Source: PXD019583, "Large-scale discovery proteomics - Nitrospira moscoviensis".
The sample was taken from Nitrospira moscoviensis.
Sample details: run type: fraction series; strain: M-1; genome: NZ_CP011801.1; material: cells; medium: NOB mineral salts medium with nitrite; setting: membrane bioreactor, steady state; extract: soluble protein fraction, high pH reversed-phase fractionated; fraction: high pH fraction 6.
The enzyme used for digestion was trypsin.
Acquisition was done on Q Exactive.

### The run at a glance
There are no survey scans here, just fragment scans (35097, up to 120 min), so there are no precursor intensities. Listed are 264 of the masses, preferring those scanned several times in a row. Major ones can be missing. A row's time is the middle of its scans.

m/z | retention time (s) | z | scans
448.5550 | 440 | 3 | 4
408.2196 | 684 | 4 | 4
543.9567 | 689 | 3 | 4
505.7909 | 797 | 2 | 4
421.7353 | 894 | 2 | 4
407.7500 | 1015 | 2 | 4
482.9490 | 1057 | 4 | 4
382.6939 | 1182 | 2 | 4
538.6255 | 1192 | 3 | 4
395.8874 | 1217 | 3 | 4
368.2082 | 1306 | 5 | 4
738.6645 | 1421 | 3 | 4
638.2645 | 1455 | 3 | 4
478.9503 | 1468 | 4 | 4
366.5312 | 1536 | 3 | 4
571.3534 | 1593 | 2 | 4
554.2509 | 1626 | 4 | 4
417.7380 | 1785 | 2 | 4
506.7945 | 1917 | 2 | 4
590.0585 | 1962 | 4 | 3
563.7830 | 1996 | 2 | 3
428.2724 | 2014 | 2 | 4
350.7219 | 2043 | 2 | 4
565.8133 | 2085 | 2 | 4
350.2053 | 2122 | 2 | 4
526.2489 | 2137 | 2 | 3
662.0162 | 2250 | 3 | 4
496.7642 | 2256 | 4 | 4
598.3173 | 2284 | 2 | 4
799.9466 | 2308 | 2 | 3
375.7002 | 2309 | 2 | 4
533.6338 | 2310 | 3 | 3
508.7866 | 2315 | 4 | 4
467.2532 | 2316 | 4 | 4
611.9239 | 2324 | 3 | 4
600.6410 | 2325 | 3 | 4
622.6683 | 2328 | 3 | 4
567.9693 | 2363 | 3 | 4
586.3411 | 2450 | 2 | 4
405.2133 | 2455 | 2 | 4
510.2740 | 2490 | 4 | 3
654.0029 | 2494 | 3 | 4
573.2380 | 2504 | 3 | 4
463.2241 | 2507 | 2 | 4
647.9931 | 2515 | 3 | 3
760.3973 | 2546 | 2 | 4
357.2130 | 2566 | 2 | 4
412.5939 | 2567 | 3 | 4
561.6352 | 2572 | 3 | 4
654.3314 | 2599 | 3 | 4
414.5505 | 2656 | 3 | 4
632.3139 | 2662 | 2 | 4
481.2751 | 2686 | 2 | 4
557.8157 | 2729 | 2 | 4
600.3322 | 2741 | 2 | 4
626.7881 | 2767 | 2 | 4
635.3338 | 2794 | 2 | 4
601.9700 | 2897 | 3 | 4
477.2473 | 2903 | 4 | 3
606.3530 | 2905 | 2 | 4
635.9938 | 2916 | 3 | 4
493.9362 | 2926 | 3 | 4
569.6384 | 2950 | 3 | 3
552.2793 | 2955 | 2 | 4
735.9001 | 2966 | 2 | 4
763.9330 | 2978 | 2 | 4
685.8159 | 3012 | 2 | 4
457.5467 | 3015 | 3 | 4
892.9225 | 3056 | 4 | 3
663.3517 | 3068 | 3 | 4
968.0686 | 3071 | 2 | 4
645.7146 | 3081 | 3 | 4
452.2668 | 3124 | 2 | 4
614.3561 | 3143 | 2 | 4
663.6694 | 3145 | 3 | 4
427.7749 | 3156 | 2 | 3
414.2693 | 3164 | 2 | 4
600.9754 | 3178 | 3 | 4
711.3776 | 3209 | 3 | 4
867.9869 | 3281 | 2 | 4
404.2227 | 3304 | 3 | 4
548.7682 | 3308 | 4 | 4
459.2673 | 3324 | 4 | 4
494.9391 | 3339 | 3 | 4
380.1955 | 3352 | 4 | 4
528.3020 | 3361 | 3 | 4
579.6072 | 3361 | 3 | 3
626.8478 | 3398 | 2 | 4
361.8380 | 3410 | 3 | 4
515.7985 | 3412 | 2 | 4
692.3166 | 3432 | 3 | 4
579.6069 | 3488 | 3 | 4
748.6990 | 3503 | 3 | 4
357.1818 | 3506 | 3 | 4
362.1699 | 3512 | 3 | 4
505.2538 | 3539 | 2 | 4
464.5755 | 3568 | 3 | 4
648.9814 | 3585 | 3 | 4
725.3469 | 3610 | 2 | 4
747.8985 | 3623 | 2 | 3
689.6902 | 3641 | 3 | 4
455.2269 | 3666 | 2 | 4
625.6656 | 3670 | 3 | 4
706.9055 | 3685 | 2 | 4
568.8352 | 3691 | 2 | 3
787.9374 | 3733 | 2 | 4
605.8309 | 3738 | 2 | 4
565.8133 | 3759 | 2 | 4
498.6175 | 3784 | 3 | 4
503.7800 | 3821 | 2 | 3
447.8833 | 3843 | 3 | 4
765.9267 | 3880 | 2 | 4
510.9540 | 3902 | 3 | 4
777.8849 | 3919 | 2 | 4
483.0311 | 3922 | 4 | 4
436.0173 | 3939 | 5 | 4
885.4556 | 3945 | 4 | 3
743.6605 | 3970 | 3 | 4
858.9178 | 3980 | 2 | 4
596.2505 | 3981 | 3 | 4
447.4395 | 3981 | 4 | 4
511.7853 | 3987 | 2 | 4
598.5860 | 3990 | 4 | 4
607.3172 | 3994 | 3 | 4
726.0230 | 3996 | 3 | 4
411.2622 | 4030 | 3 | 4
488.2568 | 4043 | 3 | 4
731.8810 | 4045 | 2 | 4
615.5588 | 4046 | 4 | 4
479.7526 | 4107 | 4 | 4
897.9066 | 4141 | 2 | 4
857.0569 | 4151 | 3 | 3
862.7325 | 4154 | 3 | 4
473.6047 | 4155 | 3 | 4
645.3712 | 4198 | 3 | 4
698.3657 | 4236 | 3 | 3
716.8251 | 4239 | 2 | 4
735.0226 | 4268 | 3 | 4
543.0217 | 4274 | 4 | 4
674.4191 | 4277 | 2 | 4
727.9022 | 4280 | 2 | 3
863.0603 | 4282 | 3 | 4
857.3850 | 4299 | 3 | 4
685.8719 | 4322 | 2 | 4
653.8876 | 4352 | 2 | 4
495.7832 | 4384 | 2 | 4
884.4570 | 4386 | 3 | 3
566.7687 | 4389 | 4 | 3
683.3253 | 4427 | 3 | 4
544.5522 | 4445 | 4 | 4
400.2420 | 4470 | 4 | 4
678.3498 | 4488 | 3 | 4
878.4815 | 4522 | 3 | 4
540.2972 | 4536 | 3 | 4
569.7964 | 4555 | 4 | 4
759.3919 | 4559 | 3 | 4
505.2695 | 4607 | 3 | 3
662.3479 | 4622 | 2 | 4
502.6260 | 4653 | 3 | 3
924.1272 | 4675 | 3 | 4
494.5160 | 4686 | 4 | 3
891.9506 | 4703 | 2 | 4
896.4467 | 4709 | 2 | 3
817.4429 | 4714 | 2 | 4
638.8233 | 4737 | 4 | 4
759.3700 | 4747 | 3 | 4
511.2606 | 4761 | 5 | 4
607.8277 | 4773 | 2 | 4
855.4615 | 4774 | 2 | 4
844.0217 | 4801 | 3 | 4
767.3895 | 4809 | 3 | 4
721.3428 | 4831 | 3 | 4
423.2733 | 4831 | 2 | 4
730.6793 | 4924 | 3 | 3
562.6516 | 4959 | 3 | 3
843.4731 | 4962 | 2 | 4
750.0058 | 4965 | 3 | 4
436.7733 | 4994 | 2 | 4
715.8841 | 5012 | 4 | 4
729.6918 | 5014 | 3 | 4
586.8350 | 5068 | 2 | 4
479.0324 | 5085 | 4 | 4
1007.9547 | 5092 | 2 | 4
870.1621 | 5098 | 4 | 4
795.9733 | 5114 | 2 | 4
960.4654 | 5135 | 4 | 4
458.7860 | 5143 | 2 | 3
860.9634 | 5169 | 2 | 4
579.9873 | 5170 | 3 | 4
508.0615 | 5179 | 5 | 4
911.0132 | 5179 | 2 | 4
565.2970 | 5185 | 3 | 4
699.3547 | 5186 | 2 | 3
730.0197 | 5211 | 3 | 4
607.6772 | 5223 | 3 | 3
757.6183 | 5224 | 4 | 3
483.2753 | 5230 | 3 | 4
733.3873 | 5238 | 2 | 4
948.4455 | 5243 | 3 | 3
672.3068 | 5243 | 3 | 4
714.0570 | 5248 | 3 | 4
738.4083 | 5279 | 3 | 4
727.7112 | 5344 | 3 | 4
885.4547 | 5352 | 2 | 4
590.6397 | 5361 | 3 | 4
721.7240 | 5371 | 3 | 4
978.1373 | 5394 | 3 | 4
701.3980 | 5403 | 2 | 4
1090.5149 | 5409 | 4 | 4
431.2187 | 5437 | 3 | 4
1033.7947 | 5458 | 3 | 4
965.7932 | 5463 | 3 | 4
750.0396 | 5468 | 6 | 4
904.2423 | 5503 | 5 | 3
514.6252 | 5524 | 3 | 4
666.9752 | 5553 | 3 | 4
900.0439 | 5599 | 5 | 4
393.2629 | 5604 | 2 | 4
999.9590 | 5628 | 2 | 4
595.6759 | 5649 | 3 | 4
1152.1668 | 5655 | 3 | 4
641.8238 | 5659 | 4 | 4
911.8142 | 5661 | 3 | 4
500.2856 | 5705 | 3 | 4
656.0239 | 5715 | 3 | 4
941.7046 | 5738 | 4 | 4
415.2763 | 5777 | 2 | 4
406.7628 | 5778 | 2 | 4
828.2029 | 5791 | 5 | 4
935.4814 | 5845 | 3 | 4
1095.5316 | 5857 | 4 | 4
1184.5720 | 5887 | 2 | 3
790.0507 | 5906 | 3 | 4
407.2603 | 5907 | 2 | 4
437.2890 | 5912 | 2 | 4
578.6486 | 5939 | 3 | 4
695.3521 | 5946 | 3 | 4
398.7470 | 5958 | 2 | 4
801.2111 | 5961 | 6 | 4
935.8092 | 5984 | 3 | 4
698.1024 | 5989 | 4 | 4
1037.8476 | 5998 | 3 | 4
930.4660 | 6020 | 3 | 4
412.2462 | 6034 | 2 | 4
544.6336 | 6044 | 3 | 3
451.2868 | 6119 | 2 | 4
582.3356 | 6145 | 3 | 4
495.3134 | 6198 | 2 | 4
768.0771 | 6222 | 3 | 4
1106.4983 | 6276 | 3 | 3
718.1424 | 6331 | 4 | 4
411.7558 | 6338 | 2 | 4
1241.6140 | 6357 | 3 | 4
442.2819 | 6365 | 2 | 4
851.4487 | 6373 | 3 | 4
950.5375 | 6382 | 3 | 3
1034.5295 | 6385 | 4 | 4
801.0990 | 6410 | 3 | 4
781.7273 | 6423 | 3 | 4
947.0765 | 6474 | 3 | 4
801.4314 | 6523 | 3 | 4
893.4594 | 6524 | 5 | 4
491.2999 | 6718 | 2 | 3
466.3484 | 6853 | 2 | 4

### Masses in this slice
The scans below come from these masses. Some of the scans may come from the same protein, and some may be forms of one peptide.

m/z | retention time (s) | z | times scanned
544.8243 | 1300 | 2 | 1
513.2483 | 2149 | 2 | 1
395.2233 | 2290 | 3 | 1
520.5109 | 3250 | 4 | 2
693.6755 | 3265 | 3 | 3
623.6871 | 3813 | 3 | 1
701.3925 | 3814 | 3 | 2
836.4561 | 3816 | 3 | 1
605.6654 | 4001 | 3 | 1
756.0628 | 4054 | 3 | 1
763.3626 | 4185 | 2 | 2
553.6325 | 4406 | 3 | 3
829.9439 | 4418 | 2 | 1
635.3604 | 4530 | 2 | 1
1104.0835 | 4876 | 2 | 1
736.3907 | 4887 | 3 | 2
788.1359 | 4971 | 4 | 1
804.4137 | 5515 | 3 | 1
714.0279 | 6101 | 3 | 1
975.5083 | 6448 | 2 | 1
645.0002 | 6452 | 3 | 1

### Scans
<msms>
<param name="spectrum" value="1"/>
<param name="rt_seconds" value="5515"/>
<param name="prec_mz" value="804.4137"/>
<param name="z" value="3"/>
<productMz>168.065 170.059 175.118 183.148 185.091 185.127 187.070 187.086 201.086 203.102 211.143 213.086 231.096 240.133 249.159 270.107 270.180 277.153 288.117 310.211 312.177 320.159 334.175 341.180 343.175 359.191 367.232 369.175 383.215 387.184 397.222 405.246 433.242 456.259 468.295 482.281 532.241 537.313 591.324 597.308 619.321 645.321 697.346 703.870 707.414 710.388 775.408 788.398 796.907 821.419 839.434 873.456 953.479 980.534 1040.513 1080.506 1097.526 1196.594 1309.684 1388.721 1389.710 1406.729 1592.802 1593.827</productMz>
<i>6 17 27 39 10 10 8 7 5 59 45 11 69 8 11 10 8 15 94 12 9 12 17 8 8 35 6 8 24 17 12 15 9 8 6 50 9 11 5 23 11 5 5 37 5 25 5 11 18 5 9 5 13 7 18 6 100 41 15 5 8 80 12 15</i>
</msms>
Proposed peptide: TEGVYLGVWPLVGSNEIDVAHR (confident)
Labelled peaks: 175.12 y1 | 183.15 int PL-CO | 187.07 int EG | 203.10 a2 | 211.14 int PL | 213.09 b2-H2O | 231.10 b2 | 249.16 int YL-CO | 270.11 b3-H2O | 270.18 int LGV | 277.15 int YL | 288.12 b3 | 310.21 int PLV | 312.18 y2 | 320.16 int GVY | 334.18 int YLG | 343.18 int GVW | 359.19 a4 | 367.23 int PLVG | 369.18 b4-H2O | 383.22 y3 | 387.18 b4 | 397.22 int WPL | 433.24 int GVYL | 456.26 int LGVW | 482.28 y4 | 532.24 b5-H2O | 597.31 y5 | 645.32 b6-H2O | 703.87 y13++ | 710.39 y6 | 788.40 y14-NH3++ | 796.91 y14++ | 821.42 y7-H2O | 839.43 y7 | 953.48 y8 | 1040.51 y9 | 1080.51 y10-NH3 | 1097.53 y10 | 1196.59 y11 | 1309.68 y12 | 1388.72 y13-H2O | 1389.71 y13-NH3 | 1406.73 y13 | 1592.80 y14

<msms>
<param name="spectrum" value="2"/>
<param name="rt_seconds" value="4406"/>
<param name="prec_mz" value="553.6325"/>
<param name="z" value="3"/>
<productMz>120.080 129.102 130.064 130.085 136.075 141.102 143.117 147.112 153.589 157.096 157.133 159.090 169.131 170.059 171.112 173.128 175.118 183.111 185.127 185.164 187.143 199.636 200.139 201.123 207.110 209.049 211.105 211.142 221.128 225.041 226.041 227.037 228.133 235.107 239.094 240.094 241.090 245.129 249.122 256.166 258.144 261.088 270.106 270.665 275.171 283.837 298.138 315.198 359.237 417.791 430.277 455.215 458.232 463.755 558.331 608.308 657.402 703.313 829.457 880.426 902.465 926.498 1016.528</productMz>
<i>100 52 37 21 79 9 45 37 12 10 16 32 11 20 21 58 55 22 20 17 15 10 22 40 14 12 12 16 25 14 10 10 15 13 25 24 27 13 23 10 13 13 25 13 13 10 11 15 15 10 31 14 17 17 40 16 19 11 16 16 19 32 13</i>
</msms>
Proposed peptide: LAAYNLSPGDVQAALR (confident)
Labelled peaks: 136.08 immonium Y | 157.13 a2 | 175.12 y1 | 185.13 b2 | 256.17 b3 | 270.11 int PGD | 359.24 y3 | 430.28 y4 | 463.76 y9++ | 558.33 y5 | 657.40 y6 | 829.46 y8 | 926.50 y9

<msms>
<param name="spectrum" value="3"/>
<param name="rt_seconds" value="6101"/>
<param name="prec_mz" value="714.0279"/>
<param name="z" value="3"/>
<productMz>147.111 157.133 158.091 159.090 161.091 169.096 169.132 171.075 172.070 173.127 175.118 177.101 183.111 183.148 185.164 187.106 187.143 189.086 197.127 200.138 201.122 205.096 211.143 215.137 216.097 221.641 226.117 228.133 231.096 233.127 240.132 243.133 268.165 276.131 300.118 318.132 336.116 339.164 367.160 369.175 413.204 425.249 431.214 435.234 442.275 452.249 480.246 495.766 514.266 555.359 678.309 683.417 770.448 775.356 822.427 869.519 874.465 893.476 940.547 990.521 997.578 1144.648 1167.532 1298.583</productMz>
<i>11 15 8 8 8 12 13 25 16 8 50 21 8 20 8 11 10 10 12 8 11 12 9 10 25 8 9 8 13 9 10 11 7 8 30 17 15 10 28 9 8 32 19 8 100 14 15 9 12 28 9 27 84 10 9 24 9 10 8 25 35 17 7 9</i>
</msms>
Proposed peptide: STELMYGDVFGAVSQIPGLR (confident)
Labelled peaks: 158.09 y1-NH3 | 161.09 a2 | 169.10 int VS-H2O | 171.08 b2-H2O | 175.12 y1 | 177.10 int FG-CO | 183.15 int IP-CO | 187.11 int VS | 189.09 b2 | 205.10 int FG | 211.14 int IP | 215.14 int EL-CO | 216.10 int SQ | 221.64 y4++ | 228.13 int GAV | 231.10 int TE | 243.13 int EL | 268.17 int IPG | 276.13 int FGA | 300.12 b3-H2O | 318.13 b3 | 336.12 int YGD | 413.20 b4-H2O | 425.25 y4-NH3 | 431.21 b4 | 442.28 y4 | 555.36 y5 | 683.42 y6 | 770.45 y7 | 869.52 y8 | 940.55 y9 | 997.58 y10 | 1144.65 y11

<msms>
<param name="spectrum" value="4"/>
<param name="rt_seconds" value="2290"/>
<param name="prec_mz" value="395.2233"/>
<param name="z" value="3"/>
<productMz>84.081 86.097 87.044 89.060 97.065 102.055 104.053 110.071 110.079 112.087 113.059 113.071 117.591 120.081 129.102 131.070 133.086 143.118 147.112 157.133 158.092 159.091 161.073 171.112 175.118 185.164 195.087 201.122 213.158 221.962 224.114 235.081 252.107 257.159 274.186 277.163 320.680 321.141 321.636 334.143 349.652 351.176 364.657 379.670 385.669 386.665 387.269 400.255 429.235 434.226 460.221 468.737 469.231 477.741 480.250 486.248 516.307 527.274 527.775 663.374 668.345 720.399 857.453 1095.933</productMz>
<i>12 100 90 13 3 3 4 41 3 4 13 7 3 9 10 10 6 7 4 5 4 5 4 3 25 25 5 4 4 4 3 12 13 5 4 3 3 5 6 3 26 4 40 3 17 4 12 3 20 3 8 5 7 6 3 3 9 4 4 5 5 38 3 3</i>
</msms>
Proposed peptide: LVNHGFELVR (confident)
Labelled peaks: 86.10 immonium L/I | 102.06 immonium E | 110.07 immonium H | 112.09 immonium R-NH3 | 120.08 immonium F | 158.09 y1-NH3 | 175.12 y1 | 185.16 a2 | 195.09 int HG | 213.16 b2 | 224.11 int NH-CO | 252.11 int NH | 257.16 y2-NH3 | 274.19 y2 | 351.18 int VNH | 387.27 y3 | 429.24 y7++ | 477.74 y8-NH3++ | 486.25 y8++ | 516.31 y4 | 527.27 y9-NH3++ | 527.78 y9-NH3++ isotope | 663.37 y5 | 668.35 b6 | 720.40 y6 | 857.45 y7

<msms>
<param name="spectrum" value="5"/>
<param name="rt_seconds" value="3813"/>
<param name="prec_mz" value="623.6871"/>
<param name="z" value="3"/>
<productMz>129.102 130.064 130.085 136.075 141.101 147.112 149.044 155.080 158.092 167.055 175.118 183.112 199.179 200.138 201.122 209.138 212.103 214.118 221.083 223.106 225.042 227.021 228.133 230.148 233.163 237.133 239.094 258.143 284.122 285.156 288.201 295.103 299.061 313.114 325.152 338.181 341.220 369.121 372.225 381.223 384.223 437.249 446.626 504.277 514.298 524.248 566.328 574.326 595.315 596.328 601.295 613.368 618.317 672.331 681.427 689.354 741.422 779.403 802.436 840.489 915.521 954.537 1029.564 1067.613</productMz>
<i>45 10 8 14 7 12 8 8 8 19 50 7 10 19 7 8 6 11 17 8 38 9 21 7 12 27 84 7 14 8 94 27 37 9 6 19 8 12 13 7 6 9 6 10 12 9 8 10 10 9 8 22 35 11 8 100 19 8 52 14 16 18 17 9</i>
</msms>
Proposed peptide: TKGNLVQVNLLANTDLR (confident)
Labelled peaks: 158.09 y1-NH3 | 175.12 y1 | 200.14 int NL-CO | 214.12 int VN | 228.13 int NL | 230.15 b2 | 285.16 int GNL | 288.20 y2 | 384.22 int GNLV | 504.28 y4 | 514.30 b5 | 601.30 y5-NH3 | 613.37 b6 | 618.32 y5 | 672.33 y6-NH3 | 689.35 y6 | 741.42 b7 | 802.44 y7 | 840.49 b8 | 915.52 y8 | 954.54 b9 | 1029.56 y9 | 1067.61 b10

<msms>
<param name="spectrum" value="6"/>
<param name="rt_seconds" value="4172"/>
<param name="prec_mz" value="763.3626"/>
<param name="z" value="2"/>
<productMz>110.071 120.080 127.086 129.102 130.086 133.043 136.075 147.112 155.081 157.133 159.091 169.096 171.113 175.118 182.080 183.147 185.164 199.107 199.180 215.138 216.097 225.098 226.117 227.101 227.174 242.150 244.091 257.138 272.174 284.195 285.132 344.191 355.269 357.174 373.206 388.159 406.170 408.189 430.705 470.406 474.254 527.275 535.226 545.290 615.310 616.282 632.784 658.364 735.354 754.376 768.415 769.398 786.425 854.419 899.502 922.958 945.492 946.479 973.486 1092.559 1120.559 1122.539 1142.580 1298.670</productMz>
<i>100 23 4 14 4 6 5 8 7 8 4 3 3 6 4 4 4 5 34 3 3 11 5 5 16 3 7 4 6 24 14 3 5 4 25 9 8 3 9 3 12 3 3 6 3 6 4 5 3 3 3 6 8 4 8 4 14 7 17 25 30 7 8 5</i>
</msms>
Proposed peptide: ALC[Carbamidomethyl]DRFPIFHSY (probable)
Labelled peaks: 110.07 immonium H | 120.08 immonium F | 133.04 immonium C(cam) | 136.08 immonium Y | 157.13 a2 | 182.08 y1 | 388.16 y3-H2O | 406.17 y3 | 430.71 b7++ | 535.23 y4-H2O | 616.28 b5 | 945.49 a8 | 973.49 b8 | 1092.56 a9 | 1120.56 b9
Probable second peptide in the scan: LLGVNEIQLATPEK, charge 2, m/z 762.93; its peaks: 147.11 y1 | 227.17 b2 | 284.20 b3 | 373.21 y3 | 474.25 y4 | 545.29 y5

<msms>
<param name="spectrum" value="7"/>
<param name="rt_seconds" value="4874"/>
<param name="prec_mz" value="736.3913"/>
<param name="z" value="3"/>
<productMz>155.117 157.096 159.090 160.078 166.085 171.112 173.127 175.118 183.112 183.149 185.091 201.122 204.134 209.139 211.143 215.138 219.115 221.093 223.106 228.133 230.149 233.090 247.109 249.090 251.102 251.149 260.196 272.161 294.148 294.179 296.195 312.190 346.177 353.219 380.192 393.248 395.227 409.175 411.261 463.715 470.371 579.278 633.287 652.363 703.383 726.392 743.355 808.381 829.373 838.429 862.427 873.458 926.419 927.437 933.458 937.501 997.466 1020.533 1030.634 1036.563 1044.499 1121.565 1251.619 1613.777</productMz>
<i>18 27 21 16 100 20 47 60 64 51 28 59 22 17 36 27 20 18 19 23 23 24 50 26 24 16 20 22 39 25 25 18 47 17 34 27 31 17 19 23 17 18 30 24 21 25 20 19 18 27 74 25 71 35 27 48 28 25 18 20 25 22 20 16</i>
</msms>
Proposed peptide: VTLPLTVTGTVQAPSYGLDM[Oxidation]K (probable)
Labelled peaks: 173.13 a2 | 183.11 b2-H2O | 201.12 b2 | 230.15 y2-CH4SO | 294.15 y2 | 294.18 int TLP-H2O | 296.20 b3-H2O | 312.19 int TLP | 393.25 b4-H2O | 409.18 y3 | 411.26 b4 | 463.72 y8++ | 579.28 y5 | 633.29 int PSYGLD | 829.37 y7 | 862.43 y8-CH4SO | 926.42 y8 | 933.46 y9-CH4SO | 997.47 y9
Probable second peptide in the scan: YSLAVVTNDIFTK, charge 2, m/z 735.89; its peaks: 251.10 b2 | 395.23 y3 | 838.43 y7 | 937.50 y8 | 1036.56 y9

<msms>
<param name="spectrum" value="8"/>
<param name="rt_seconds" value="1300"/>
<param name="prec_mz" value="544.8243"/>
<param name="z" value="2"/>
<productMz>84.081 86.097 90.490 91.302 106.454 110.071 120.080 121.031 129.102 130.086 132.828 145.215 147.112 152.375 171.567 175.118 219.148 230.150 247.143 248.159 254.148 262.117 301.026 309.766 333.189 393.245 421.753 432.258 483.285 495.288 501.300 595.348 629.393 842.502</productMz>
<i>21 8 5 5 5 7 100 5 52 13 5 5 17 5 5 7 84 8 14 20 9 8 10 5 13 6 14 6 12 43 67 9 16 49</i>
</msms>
Proposed peptide: VFGGVKPGVTK (confident)
Labelled peaks: 84.08 immonium K-NH3 | 120.08 immonium F | 129.10 y1-H2O | 130.09 y1-NH3 | 147.11 y1 | 219.15 a2 | 230.15 y2-H2O | 247.14 b2 | 248.16 y2 | 254.15 int PGV | 262.12 int FGG | 393.25 y8++ | 421.75 y9++ | 483.29 y5-H2O | 495.29 y10++ | 501.30 y5 | 629.39 y6 | 842.50 y9

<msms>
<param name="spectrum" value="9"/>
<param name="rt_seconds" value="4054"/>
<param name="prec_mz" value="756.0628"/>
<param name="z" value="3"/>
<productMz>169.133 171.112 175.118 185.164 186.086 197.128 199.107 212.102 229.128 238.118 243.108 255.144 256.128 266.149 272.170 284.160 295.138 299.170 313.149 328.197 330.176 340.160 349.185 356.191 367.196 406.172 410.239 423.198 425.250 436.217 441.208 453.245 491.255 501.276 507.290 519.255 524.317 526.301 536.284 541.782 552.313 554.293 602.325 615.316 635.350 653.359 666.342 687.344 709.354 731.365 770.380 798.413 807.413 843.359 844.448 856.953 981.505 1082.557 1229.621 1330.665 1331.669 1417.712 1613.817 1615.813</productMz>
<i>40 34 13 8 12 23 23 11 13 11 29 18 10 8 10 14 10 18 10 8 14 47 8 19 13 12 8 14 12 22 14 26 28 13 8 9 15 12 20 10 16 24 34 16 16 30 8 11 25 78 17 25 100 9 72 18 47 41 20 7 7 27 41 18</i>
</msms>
Proposed peptide: TPGGQLVPVSTFTHIETGTAPR (confident)
Labelled peaks: 169.13 int VP-CO | 171.11 a2 | 175.12 y1 | 186.09 int GQ | 197.13 int VP | 199.11 b2 | 212.10 int PGG | 238.12 b3-H2O | 243.11 int GGQ | 255.14 y2-NH3 | 256.13 b3 | 266.15 int PVS-H2O | 272.17 y2 | 284.16 int PVS | 295.14 b4-H2O | 299.17 int GQL | 313.15 b4 | 340.16 int PGGQ | 356.19 int GGQL | 423.20 b5-H2O | 441.21 b5 | 453.25 int PGGQL | 491.26 y9++ | 501.28 y5 | 536.28 b6-H2O | 541.78 y10++ | 552.31 int PGGQLV | 554.29 b6 | 602.33 y6 | 615.32 y11++ | 635.35 b7-H2O | 653.36 b7 | 709.35 y13++ | 731.37 y7 | 798.41 y15-H2O++ | 807.41 y15++ | 844.45 y8 | 856.95 y16++ | 981.51 y9 | 1082.56 y10 | 1229.62 y11 | 1330.67 y12 | 1331.67 y12 isotope | 1417.71 y13 | 1613.82 y15

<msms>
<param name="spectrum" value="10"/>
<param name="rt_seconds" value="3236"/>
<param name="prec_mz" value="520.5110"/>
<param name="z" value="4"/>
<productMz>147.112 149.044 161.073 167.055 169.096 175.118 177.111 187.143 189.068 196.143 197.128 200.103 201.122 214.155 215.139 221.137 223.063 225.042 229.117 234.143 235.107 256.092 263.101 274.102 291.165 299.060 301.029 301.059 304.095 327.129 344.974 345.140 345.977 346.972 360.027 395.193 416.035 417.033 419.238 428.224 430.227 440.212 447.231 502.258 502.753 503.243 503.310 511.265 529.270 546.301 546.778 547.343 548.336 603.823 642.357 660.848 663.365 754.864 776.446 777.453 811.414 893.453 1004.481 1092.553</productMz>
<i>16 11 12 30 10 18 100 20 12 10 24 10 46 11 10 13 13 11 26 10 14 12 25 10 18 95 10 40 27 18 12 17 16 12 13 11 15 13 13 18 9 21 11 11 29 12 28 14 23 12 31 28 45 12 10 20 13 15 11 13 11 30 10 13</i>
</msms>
Proposed peptide: AGDTILGMDLAQGGHLTHGSK (confident)
Labelled peaks: 147.11 y1 | 234.14 y2 | 256.09 int GDT-H2O | 274.10 int GDT | 291.17 y3 | 304.10 int GMD | 327.13 b4-H2O | 345.14 b4 | 428.22 y4 | 440.21 b5-H2O | 447.23 y9++ | 502.26 y10-H2O++ | 502.75 y10-NH3++ | 511.27 y10++ | 529.27 y5 | 546.78 y11++ | 642.36 y6 | 754.86 y15++ | 811.41 y16++ | 893.45 y9 | 1004.48 y20++ | 1092.55 y11

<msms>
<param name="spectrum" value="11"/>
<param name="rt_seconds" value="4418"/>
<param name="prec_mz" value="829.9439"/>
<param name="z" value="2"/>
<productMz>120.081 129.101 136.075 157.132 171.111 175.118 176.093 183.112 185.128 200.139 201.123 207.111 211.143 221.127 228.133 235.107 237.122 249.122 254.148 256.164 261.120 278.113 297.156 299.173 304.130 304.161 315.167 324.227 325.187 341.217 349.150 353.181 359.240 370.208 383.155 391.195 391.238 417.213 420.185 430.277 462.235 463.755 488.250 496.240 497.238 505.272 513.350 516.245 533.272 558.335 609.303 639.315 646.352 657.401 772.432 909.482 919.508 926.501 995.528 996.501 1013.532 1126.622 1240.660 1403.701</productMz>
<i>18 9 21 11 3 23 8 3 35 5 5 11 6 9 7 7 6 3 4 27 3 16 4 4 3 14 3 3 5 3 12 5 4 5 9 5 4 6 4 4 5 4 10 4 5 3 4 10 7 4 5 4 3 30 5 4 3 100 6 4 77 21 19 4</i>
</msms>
Same neutral mass as scan 2, in a different charge state and at about the same time. Shared peaks include that scan's b3, y1, y3, y4, y5, y6, y9 and y9++.
Proposed peptide: LAAYNLSPGDVQAALR (confident)
Labelled peaks: 136.08 immonium Y | 157.13 a2 | 175.12 y1 | 183.11 int LS-H2O | 185.13 b2 | 200.14 int NL-CO | 201.12 int LS | 207.11 int AY-CO | 228.13 int NL | 235.11 int AY | 256.16 b3 | 278.11 int YN | 297.16 int NLS-H2O | 315.17 int NLS | 349.15 int AYN | 359.24 y3 | 370.21 int VQAA | 391.20 int YNL | 420.19 int AAYN | 430.28 y4 | 462.24 int AYNL | 463.76 y9++ | 505.27 a5 | 516.25 b5-NH3 | 533.27 b5 | 558.34 y5 | 646.35 b6 | 657.40 y6 | 772.43 y7 | 909.48 y9-NH3 | 926.50 y9 | 995.53 y10-H2O | 996.50 y10-NH3 | 1013.53 y10 | 1126.62 y11 | 1240.66 y12

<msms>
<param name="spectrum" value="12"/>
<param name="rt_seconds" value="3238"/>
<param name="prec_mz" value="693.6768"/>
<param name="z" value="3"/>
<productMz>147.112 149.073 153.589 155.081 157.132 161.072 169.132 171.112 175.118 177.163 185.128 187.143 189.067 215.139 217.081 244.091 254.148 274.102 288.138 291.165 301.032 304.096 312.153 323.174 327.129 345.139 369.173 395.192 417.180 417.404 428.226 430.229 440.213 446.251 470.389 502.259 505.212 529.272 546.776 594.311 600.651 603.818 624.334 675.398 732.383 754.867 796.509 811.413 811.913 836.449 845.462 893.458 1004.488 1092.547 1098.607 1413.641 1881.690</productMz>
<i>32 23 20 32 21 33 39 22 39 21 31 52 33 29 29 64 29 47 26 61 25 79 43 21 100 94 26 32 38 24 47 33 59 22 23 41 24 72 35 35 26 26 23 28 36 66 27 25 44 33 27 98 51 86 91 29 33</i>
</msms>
The same neutral mass as scan 10, in a different charge state and at about the same time. Shared peaks include that scan's y4, y5, y9, y11, y11++, y15++, y16++ and y20++.
Proposed peptide: AGDTILGMDLAQGGHLTHGSK (confident)
Labelled peaks: 147.11 y1 | 157.13 int LA-CO | 171.11 int LG | 185.13 int LA | 187.14 int TI-CO | 189.07 int GM | 215.14 int TI | 217.08 int DT | 244.09 b3 | 274.10 int GDT | 291.17 y3 | 304.10 int GMD | 327.13 b4-H2O | 345.14 b4 | 417.18 int LGMD | 428.23 y4 | 440.21 b5-H2O | 502.26 y10-H2O++ | 529.27 y5 | 546.78 y11++ | 594.31 y12-H2O++ | 754.87 y15++ | 811.41 y16++ | 811.91 y16++ isotope | 836.45 y8 | 893.46 y9 | 1004.49 y20++ | 1092.55 y11

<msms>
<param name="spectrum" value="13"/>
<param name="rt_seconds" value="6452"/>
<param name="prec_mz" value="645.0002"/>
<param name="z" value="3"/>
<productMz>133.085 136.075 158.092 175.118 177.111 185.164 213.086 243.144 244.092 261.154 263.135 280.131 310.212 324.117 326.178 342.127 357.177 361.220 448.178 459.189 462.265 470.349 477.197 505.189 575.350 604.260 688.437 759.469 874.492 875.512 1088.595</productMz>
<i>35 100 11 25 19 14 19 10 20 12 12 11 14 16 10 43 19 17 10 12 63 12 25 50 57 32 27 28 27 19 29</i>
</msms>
Proposed peptide: [Gln->pyro-Glu]-QTEYVLQDVDALLTSVR (confident)
Labelled peaks: 136.08 immonium Y | 158.09 y1-NH3 | 175.12 y1 | 213.09 b2 | 244.09 int QD | 324.12 b3-H2O | 342.13 b3 | 357.18 int LQD | 361.22 y3 | 462.27 y4 | 477.20 a4 | 505.19 b4 | 575.35 y5 | 604.26 b5 | 688.44 y6 | 759.47 y7 | 874.49 y8 | 1088.60 y10

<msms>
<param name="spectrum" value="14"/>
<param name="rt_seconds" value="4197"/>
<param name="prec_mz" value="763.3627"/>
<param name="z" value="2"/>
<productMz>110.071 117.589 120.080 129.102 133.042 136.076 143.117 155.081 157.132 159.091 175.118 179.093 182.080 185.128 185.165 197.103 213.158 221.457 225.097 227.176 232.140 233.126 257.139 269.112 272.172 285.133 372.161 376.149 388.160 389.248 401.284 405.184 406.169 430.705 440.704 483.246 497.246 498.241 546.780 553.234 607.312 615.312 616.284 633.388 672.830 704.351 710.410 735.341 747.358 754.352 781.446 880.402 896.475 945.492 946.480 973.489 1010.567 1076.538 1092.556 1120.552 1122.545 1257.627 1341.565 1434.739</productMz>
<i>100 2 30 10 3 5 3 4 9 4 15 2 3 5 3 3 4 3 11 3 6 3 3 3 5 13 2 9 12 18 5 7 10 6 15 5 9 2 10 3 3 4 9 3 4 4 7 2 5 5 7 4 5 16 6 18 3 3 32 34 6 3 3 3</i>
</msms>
Same precursor as scan 6 and at about the same time. The peaks in common include scan 6's b5, b7++, b8, b9, y1 and y3.
Proposed peptide: ALC[Carbamidomethyl]DRFPIFHSY (confident)
Labelled peaks: 110.07 immonium H | 120.08 immonium F | 133.04 immonium C(cam) | 136.08 immonium Y | 157.13 a2 | 182.08 y1 | 185.13 b2 | 197.10 int HS-CO | 225.10 int HS | 257.14 int FH-CO | 269.11 y2 | 285.13 int FH | 388.16 y3-H2O | 406.17 y3 | 430.71 b7++ | 553.23 y4 | 616.28 b5 | 672.83 b11++ | 754.35 precursor-H2O++ | 945.49 a8 | 973.49 b8 | 1092.56 a9 | 1120.55 b9 | 1257.63 b10

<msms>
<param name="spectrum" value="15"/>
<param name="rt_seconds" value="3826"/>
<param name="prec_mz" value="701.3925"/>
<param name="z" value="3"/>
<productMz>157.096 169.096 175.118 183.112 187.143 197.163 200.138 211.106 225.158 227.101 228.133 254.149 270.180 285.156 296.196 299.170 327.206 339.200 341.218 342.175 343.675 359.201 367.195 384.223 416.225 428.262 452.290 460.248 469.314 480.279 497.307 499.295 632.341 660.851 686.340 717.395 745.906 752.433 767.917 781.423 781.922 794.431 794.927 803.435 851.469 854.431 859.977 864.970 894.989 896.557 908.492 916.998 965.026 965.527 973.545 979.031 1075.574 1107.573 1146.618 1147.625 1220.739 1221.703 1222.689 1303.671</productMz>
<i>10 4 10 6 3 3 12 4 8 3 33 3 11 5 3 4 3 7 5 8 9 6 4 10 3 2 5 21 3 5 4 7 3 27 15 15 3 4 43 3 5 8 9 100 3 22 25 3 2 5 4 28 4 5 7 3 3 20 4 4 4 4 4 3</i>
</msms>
Proposed peptide: GVLNIATIGRPGVPAPETPSR (confident)
Labelled peaks: 157.10 b2 | 169.10 int PA | 175.12 y1 | 200.14 int LN-CO | 227.10 int PE | 228.13 int LN | 254.15 int PGV | 270.18 b3 | 299.17 int NIA | 341.22 int LNI | 342.18 y3-NH3 | 343.68 y6++ | 359.20 y3 | 367.20 b4-NH3 | 384.22 b4 | 428.26 int TIGR | 460.25 y4 | 469.31 a5 | 480.28 b5-NH3 | 497.31 b5 | 632.34 y12++ | 660.85 y13++ | 686.34 y6 | 717.40 y14++ | 767.92 y15++ | 794.43 y16-H2O++ | 794.93 y16-NH3++ | 803.44 y16++ | 851.47 y17-NH3++ | 854.43 y8 | 859.98 y17++ | 908.49 y18-NH3++ | 917.00 y18++ | 965.03 y19-NH3++ | 965.53 y19-NH3++ isotope | 973.55 y19++ | 1107.57 y11 | 1303.67 y13-NH3

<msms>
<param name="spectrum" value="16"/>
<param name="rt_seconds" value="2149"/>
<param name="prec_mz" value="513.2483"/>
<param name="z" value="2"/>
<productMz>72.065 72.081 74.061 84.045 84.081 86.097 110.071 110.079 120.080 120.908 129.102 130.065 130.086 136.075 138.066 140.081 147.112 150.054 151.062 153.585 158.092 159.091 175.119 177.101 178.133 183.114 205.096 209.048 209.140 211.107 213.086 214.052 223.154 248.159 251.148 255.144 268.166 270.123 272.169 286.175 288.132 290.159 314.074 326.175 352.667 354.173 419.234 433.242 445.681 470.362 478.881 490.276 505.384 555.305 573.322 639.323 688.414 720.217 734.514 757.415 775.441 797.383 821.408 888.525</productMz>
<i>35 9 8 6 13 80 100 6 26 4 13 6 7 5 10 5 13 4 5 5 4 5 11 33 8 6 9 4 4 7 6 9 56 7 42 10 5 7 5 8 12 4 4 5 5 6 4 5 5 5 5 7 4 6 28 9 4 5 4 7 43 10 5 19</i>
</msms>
Proposed peptide: GFTM[Oxidation]PDLTK (probable)
Labelled peaks: 74.06 immonium T | 84.08 immonium K-NH3 | 86.10 immonium L/I | 120.08 immonium F | 129.10 y1-H2O | 130.09 y1-NH3 | 147.11 y1 | 177.10 a2 | 205.10 b2 | 248.16 y2 | 288.13 b3-H2O | 555.31 y5-H2O | 573.32 y5 | 821.41 y7
Probable second peptide in the scan: HLSVVFAPR, charge 2, m/z 513.30; its peaks: 175.12 y1 | 251.15 b2 | 272.17 y2 | 490.28 y4 | 688.41 y6 | 775.44 y7 | 888.53 y8

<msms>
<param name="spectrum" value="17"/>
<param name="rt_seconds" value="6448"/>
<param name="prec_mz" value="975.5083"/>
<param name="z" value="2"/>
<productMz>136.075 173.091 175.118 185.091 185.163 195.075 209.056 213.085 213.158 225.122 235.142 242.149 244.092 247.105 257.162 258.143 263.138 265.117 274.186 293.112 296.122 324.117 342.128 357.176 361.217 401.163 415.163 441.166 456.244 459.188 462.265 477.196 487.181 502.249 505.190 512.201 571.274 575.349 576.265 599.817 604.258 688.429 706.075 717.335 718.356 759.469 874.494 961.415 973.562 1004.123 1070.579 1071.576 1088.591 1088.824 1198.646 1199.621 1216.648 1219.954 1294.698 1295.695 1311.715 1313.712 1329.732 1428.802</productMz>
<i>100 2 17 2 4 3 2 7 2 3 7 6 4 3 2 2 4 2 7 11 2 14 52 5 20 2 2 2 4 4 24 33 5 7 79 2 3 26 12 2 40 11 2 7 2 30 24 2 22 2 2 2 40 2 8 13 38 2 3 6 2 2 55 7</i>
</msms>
Compared with scan 13, the neutral mass is about 17.02 Da heavier. The peaks in common include scan 13's y1, y3, y4, y5, y6, y7, y8 and y10.
Proposed peptide: QTEYVLQDVDALLTSVR (confident)
Labelled peaks: 136.08 immonium Y | 175.12 y1 | 185.16 int VL-CO | 213.09 b2-NH3 | 213.16 int VL | 235.14 int YV-CO | 242.15 int LQ | 244.09 int QD | 257.16 y2-NH3 | 263.14 int YV | 265.12 int EY-CO | 274.19 y2 | 293.11 int EY | 342.13 b3-NH3 | 357.18 int LQD | 361.22 y3 | 401.16 int DVDA | 456.24 int VLQD | 462.27 y4 | 505.19 b4-NH3 | 575.35 y5 | 599.82 y11-H2O++ | 604.26 b5-NH3 | 688.43 y6 | 717.34 b6-NH3 | 759.47 y7 | 874.49 y8 | 973.56 y9 | 1070.58 y10-H2O | 1071.58 y10-H2O isotope | 1088.59 y10 | 1198.65 y11-H2O | 1199.62 y11-NH3 | 1216.65 y11 | 1311.72 y12-H2O | 1329.73 y12 | 1428.80 y13

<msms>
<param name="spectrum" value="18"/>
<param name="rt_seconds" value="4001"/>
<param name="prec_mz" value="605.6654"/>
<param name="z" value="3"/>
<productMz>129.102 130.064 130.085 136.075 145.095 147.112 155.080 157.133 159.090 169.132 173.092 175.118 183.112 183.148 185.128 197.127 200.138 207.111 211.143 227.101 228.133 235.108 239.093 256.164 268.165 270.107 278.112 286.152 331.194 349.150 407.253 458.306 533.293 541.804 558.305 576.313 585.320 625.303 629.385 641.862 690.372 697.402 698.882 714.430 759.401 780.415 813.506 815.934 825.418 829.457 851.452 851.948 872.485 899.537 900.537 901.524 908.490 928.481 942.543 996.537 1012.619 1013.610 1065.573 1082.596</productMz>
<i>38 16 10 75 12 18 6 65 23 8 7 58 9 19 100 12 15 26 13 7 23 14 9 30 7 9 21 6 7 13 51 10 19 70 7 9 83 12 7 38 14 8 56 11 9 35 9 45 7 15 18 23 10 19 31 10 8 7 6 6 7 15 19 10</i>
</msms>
Compared with scan 2, this peptide measures about 156.10 Da heavier. Recurring here: scan 2's b2, b3 and y1. Moved by the same mass, divided by the ion's charge: scan 2's y5 to 714.43 (y6 here), y6 to 813.51 (y7 here), y9 to 1082.60 (y10 here), y9++ to 541.80 (y10++ here).
Proposed peptide: LAAYNLSPGDVQAALRR (confident)
Labelled peaks: 136.08 immonium Y | 155.08 int PG | 157.13 a2 | 175.12 y1 | 185.13 b2 | 200.14 int NL-CO | 207.11 int AY-CO | 228.13 int NL | 235.11 int AY | 256.16 b3 | 270.11 int PGD | 278.11 int YN | 349.15 int AYN | 407.25 y7++ | 533.29 y10-NH3++ | 541.80 y10++ | 576.31 y11-H2O++ | 585.32 y11++ | 641.86 y12++ | 690.37 y13-NH3++ | 697.40 y6-NH3 | 698.88 y13++ | 714.43 y6 | 780.42 y14++ | 813.51 y7 | 815.93 y15++ | 851.45 y16++ | 851.95 y16++ isotope | 1065.57 y10-NH3 | 1082.60 y10

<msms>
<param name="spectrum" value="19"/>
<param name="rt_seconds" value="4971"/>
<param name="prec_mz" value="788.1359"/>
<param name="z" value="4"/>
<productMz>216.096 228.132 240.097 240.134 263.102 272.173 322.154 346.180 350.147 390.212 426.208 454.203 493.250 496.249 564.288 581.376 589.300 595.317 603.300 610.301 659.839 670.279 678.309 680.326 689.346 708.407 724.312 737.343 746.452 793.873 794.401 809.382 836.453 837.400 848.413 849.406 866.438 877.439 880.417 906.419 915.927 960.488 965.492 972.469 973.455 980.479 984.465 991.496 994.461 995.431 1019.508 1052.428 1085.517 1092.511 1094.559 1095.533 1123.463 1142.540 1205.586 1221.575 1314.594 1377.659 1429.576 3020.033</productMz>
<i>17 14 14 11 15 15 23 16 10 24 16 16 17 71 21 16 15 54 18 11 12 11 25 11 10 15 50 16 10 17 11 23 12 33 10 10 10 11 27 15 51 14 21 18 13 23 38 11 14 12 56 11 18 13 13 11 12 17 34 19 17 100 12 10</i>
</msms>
Proposed peptide: GLGLSDHEPLWLAGSTHPGEEEQLVSAYR picked at isotope +1 (confident)
Labelled peaks: 216.10 int AGS | 228.13 b3 | 496.25 y4 | 595.32 y5 | 603.30 b11++ | 659.84 b12++ | 680.33 b7 | 689.35 y12++ | 708.41 y6 | 809.38 b8 | 836.45 y7 | 877.44 b17-H2O++ | 880.42 y16++ | 906.42 b9 | 915.93 y17++ | 965.49 y8 | 972.47 y18++ | 1019.51 b10 | 1092.51 b21++ | 1094.56 y9 | 1205.59 b11 | 1377.66 y12

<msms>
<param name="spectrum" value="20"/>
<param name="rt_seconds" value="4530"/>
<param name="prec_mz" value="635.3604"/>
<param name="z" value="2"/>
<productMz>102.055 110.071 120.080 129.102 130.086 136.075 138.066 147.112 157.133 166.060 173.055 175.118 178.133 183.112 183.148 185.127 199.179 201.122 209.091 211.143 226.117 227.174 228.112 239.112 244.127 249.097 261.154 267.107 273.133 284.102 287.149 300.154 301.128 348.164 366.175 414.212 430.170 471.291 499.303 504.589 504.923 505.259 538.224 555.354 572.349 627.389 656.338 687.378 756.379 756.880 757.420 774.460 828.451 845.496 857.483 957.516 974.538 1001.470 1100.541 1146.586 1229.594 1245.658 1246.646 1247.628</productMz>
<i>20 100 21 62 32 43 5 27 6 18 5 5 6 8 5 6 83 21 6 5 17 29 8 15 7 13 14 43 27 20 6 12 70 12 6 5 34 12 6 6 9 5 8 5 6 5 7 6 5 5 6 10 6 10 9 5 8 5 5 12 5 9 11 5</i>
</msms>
Proposed peptide: LADLGLDLAGVGR (probable)
Labelled peaks: 157.13 a2 | 175.12 y1 | 185.13 b2 | 300.15 b3 | 572.35 y6 | 687.38 y7 | 857.48 y9

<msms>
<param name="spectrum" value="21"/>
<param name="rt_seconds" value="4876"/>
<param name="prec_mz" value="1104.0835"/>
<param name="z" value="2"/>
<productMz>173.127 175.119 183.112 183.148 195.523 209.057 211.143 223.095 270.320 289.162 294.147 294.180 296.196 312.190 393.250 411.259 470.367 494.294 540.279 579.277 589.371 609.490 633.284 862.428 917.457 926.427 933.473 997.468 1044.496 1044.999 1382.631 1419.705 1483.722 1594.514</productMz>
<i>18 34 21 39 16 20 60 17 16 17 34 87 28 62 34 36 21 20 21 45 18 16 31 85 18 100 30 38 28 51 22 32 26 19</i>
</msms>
The same neutral mass as scan 7, in a different charge state and at about the same time. The peaks in common include scan 7's b4, y2, y5, y8 and y9.
Proposed peptide: VTLPLTVTGTVQAPSYGLDM[Oxidation]K (probable)
Labelled peaks: 173.13 a2 | 183.11 b2-H2O | 294.15 y2 | 294.18 int TLP-H2O | 296.20 b3-H2O | 312.19 int TLP | 393.25 b4-H2O | 411.26 b4 | 579.28 y5 | 633.28 int PSYGLD | 862.43 y8-CH4SO | 926.43 y8 | 997.47 y9 | 1419.71 y14-CH4SO | 1483.72 y14

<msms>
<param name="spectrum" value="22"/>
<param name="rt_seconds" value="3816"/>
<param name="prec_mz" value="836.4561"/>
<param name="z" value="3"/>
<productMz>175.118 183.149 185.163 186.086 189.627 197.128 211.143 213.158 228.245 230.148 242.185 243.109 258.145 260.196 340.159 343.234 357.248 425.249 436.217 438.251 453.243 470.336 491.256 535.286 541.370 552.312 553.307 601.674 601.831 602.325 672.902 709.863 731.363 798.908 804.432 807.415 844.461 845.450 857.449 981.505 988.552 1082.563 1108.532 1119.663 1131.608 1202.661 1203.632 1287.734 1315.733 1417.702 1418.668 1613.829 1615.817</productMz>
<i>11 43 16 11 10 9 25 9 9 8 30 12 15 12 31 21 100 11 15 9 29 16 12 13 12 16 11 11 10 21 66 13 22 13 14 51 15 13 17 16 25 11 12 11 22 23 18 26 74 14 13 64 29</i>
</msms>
Relative to scan 9, the neutral mass is about 241.18 Da heavier. Shared peaks include that scan's y7, y8, y9, y9++, y10, y13, y15 and y15++.
Proposed peptide: IKTPGGQLVPVSTFTHIETGTAPR (probable)
Labelled peaks: 175.12 y1 | 242.19 b2 | 243.11 int GGQ | 340.16 int PGGQ | 343.23 b3 | 453.24 int PGGQL | 491.26 y9++ | 552.31 int PGGQLV | 602.33 y6 | 731.36 y7 | 798.91 y15-NH3++ | 807.42 y15++ | 844.46 y8 | 981.51 y9 | 1082.56 y10 | 1417.70 y13 | 1613.83 y15
Probable second peptide in the scan: VLDGPAPRPLDALPIK, charge 2, m/z 836.49; its peaks: 213.16 b2 | 260.20 y2 | 357.25 y3 | 541.37 y5 | 1131.61 b11 | 1315.73 b13

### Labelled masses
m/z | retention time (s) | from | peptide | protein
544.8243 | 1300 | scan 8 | VFGGVKPGVTK | Multidrug efflux system protein (A0A0K2G680)
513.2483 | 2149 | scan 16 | GFTM[Oxidation]PDLTK | AsmA domain-containing protein (A0A0K2G6P0)
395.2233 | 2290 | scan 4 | LVNHGFELVR | Multidrug efflux system protein (A0A0K2G680)
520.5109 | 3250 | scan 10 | AGDTILGMDLAQGGHLTHGSK | glyA
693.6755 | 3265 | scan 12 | AGDTILGMDLAQGGHLTHGSK | glyA
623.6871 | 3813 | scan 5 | TKGNLVQVNLLANTDLR | Multidrug efflux system protein (A0A0K2G680)
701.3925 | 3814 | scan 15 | GVLNIATIGRPGVPAPETPSR | AsmA domain-containing protein (A0A0K2G6P0)
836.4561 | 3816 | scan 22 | IKTPGGQLVPVSTFTHIETGTAPR | Multidrug efflux system protein (A0A0K2G680)
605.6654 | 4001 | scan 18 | LAAYNLSPGDVQAALRR | Multidrug efflux system protein (A0A0K2G680)
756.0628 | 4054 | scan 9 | TPGGQLVPVSTFTHIETGTAPR | Multidrug efflux system protein (A0A0K2G680)
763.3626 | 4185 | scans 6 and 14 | ALC[Carbamidomethyl]DRFPIFHSY | glyA
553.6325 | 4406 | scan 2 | LAAYNLSPGDVQAALR | Multidrug efflux system protein (A0A0K2G680)
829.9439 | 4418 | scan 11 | LAAYNLSPGDVQAALR | Multidrug efflux system protein (A0A0K2G680)
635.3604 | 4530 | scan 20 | LADLGLDLAGVGR | Multidrug efflux system protein (A0A0K2G680)
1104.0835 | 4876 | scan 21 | VTLPLTVTGTVQAPSYGLDM[Oxidation]K | AsmA domain-containing protein (A0A0K2G6P0)
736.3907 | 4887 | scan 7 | VTLPLTVTGTVQAPSYGLDM[Oxidation]K | AsmA domain-containing protein (A0A0K2G6P0)
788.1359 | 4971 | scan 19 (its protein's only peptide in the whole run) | GLGLSDHEPLWLAGSTHPGEEEQLVSAYR picked at isotope +1 | waaA (rests on one peptide)
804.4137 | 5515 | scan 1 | TEGVYLGVWPLVGSNEIDVAHR | Multidrug efflux system protein (A0A0K2G680)
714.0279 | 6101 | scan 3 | STELMYGDVFGAVSQIPGLR | Multidrug efflux system protein (A0A0K2G680)
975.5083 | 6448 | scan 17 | QTEYVLQDVDALLTSVR | AsmA domain-containing protein (A0A0K2G6P0)
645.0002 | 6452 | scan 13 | [Gln->pyro-Glu]-QTEYVLQDVDALLTSVR | AsmA domain-containing protein (A0A0K2G6P0)

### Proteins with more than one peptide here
- Scans 1, 2, 3, 4, 5, 8, 9, 11, 18, 20 and 22: 10 peptides of Multidrug efflux system protein (NITMOv2_0022, A0A0K2G680). These scans cover residues 195-211, 221-237, 279-300, 503-512, 619-638, 708-720, 763-786 and 799-809 of its 1031 residues.
- Scans 6, 10, 12 and 14: 2 peptides of Serine hydroxymethyltransferase (glyA, A0A0K2G6K8). These scans cover residues 115-135 and 409-420 of its 420 residues.
- Scans 7, 13, 15, 16, 17 and 21: 4 peptides of AsmA domain-containing protein (NITMOv2_0201, A0A0K2G6P0). These scans cover residues 119-139, 177-193, 361-369 and 484-504 of its 549 residues.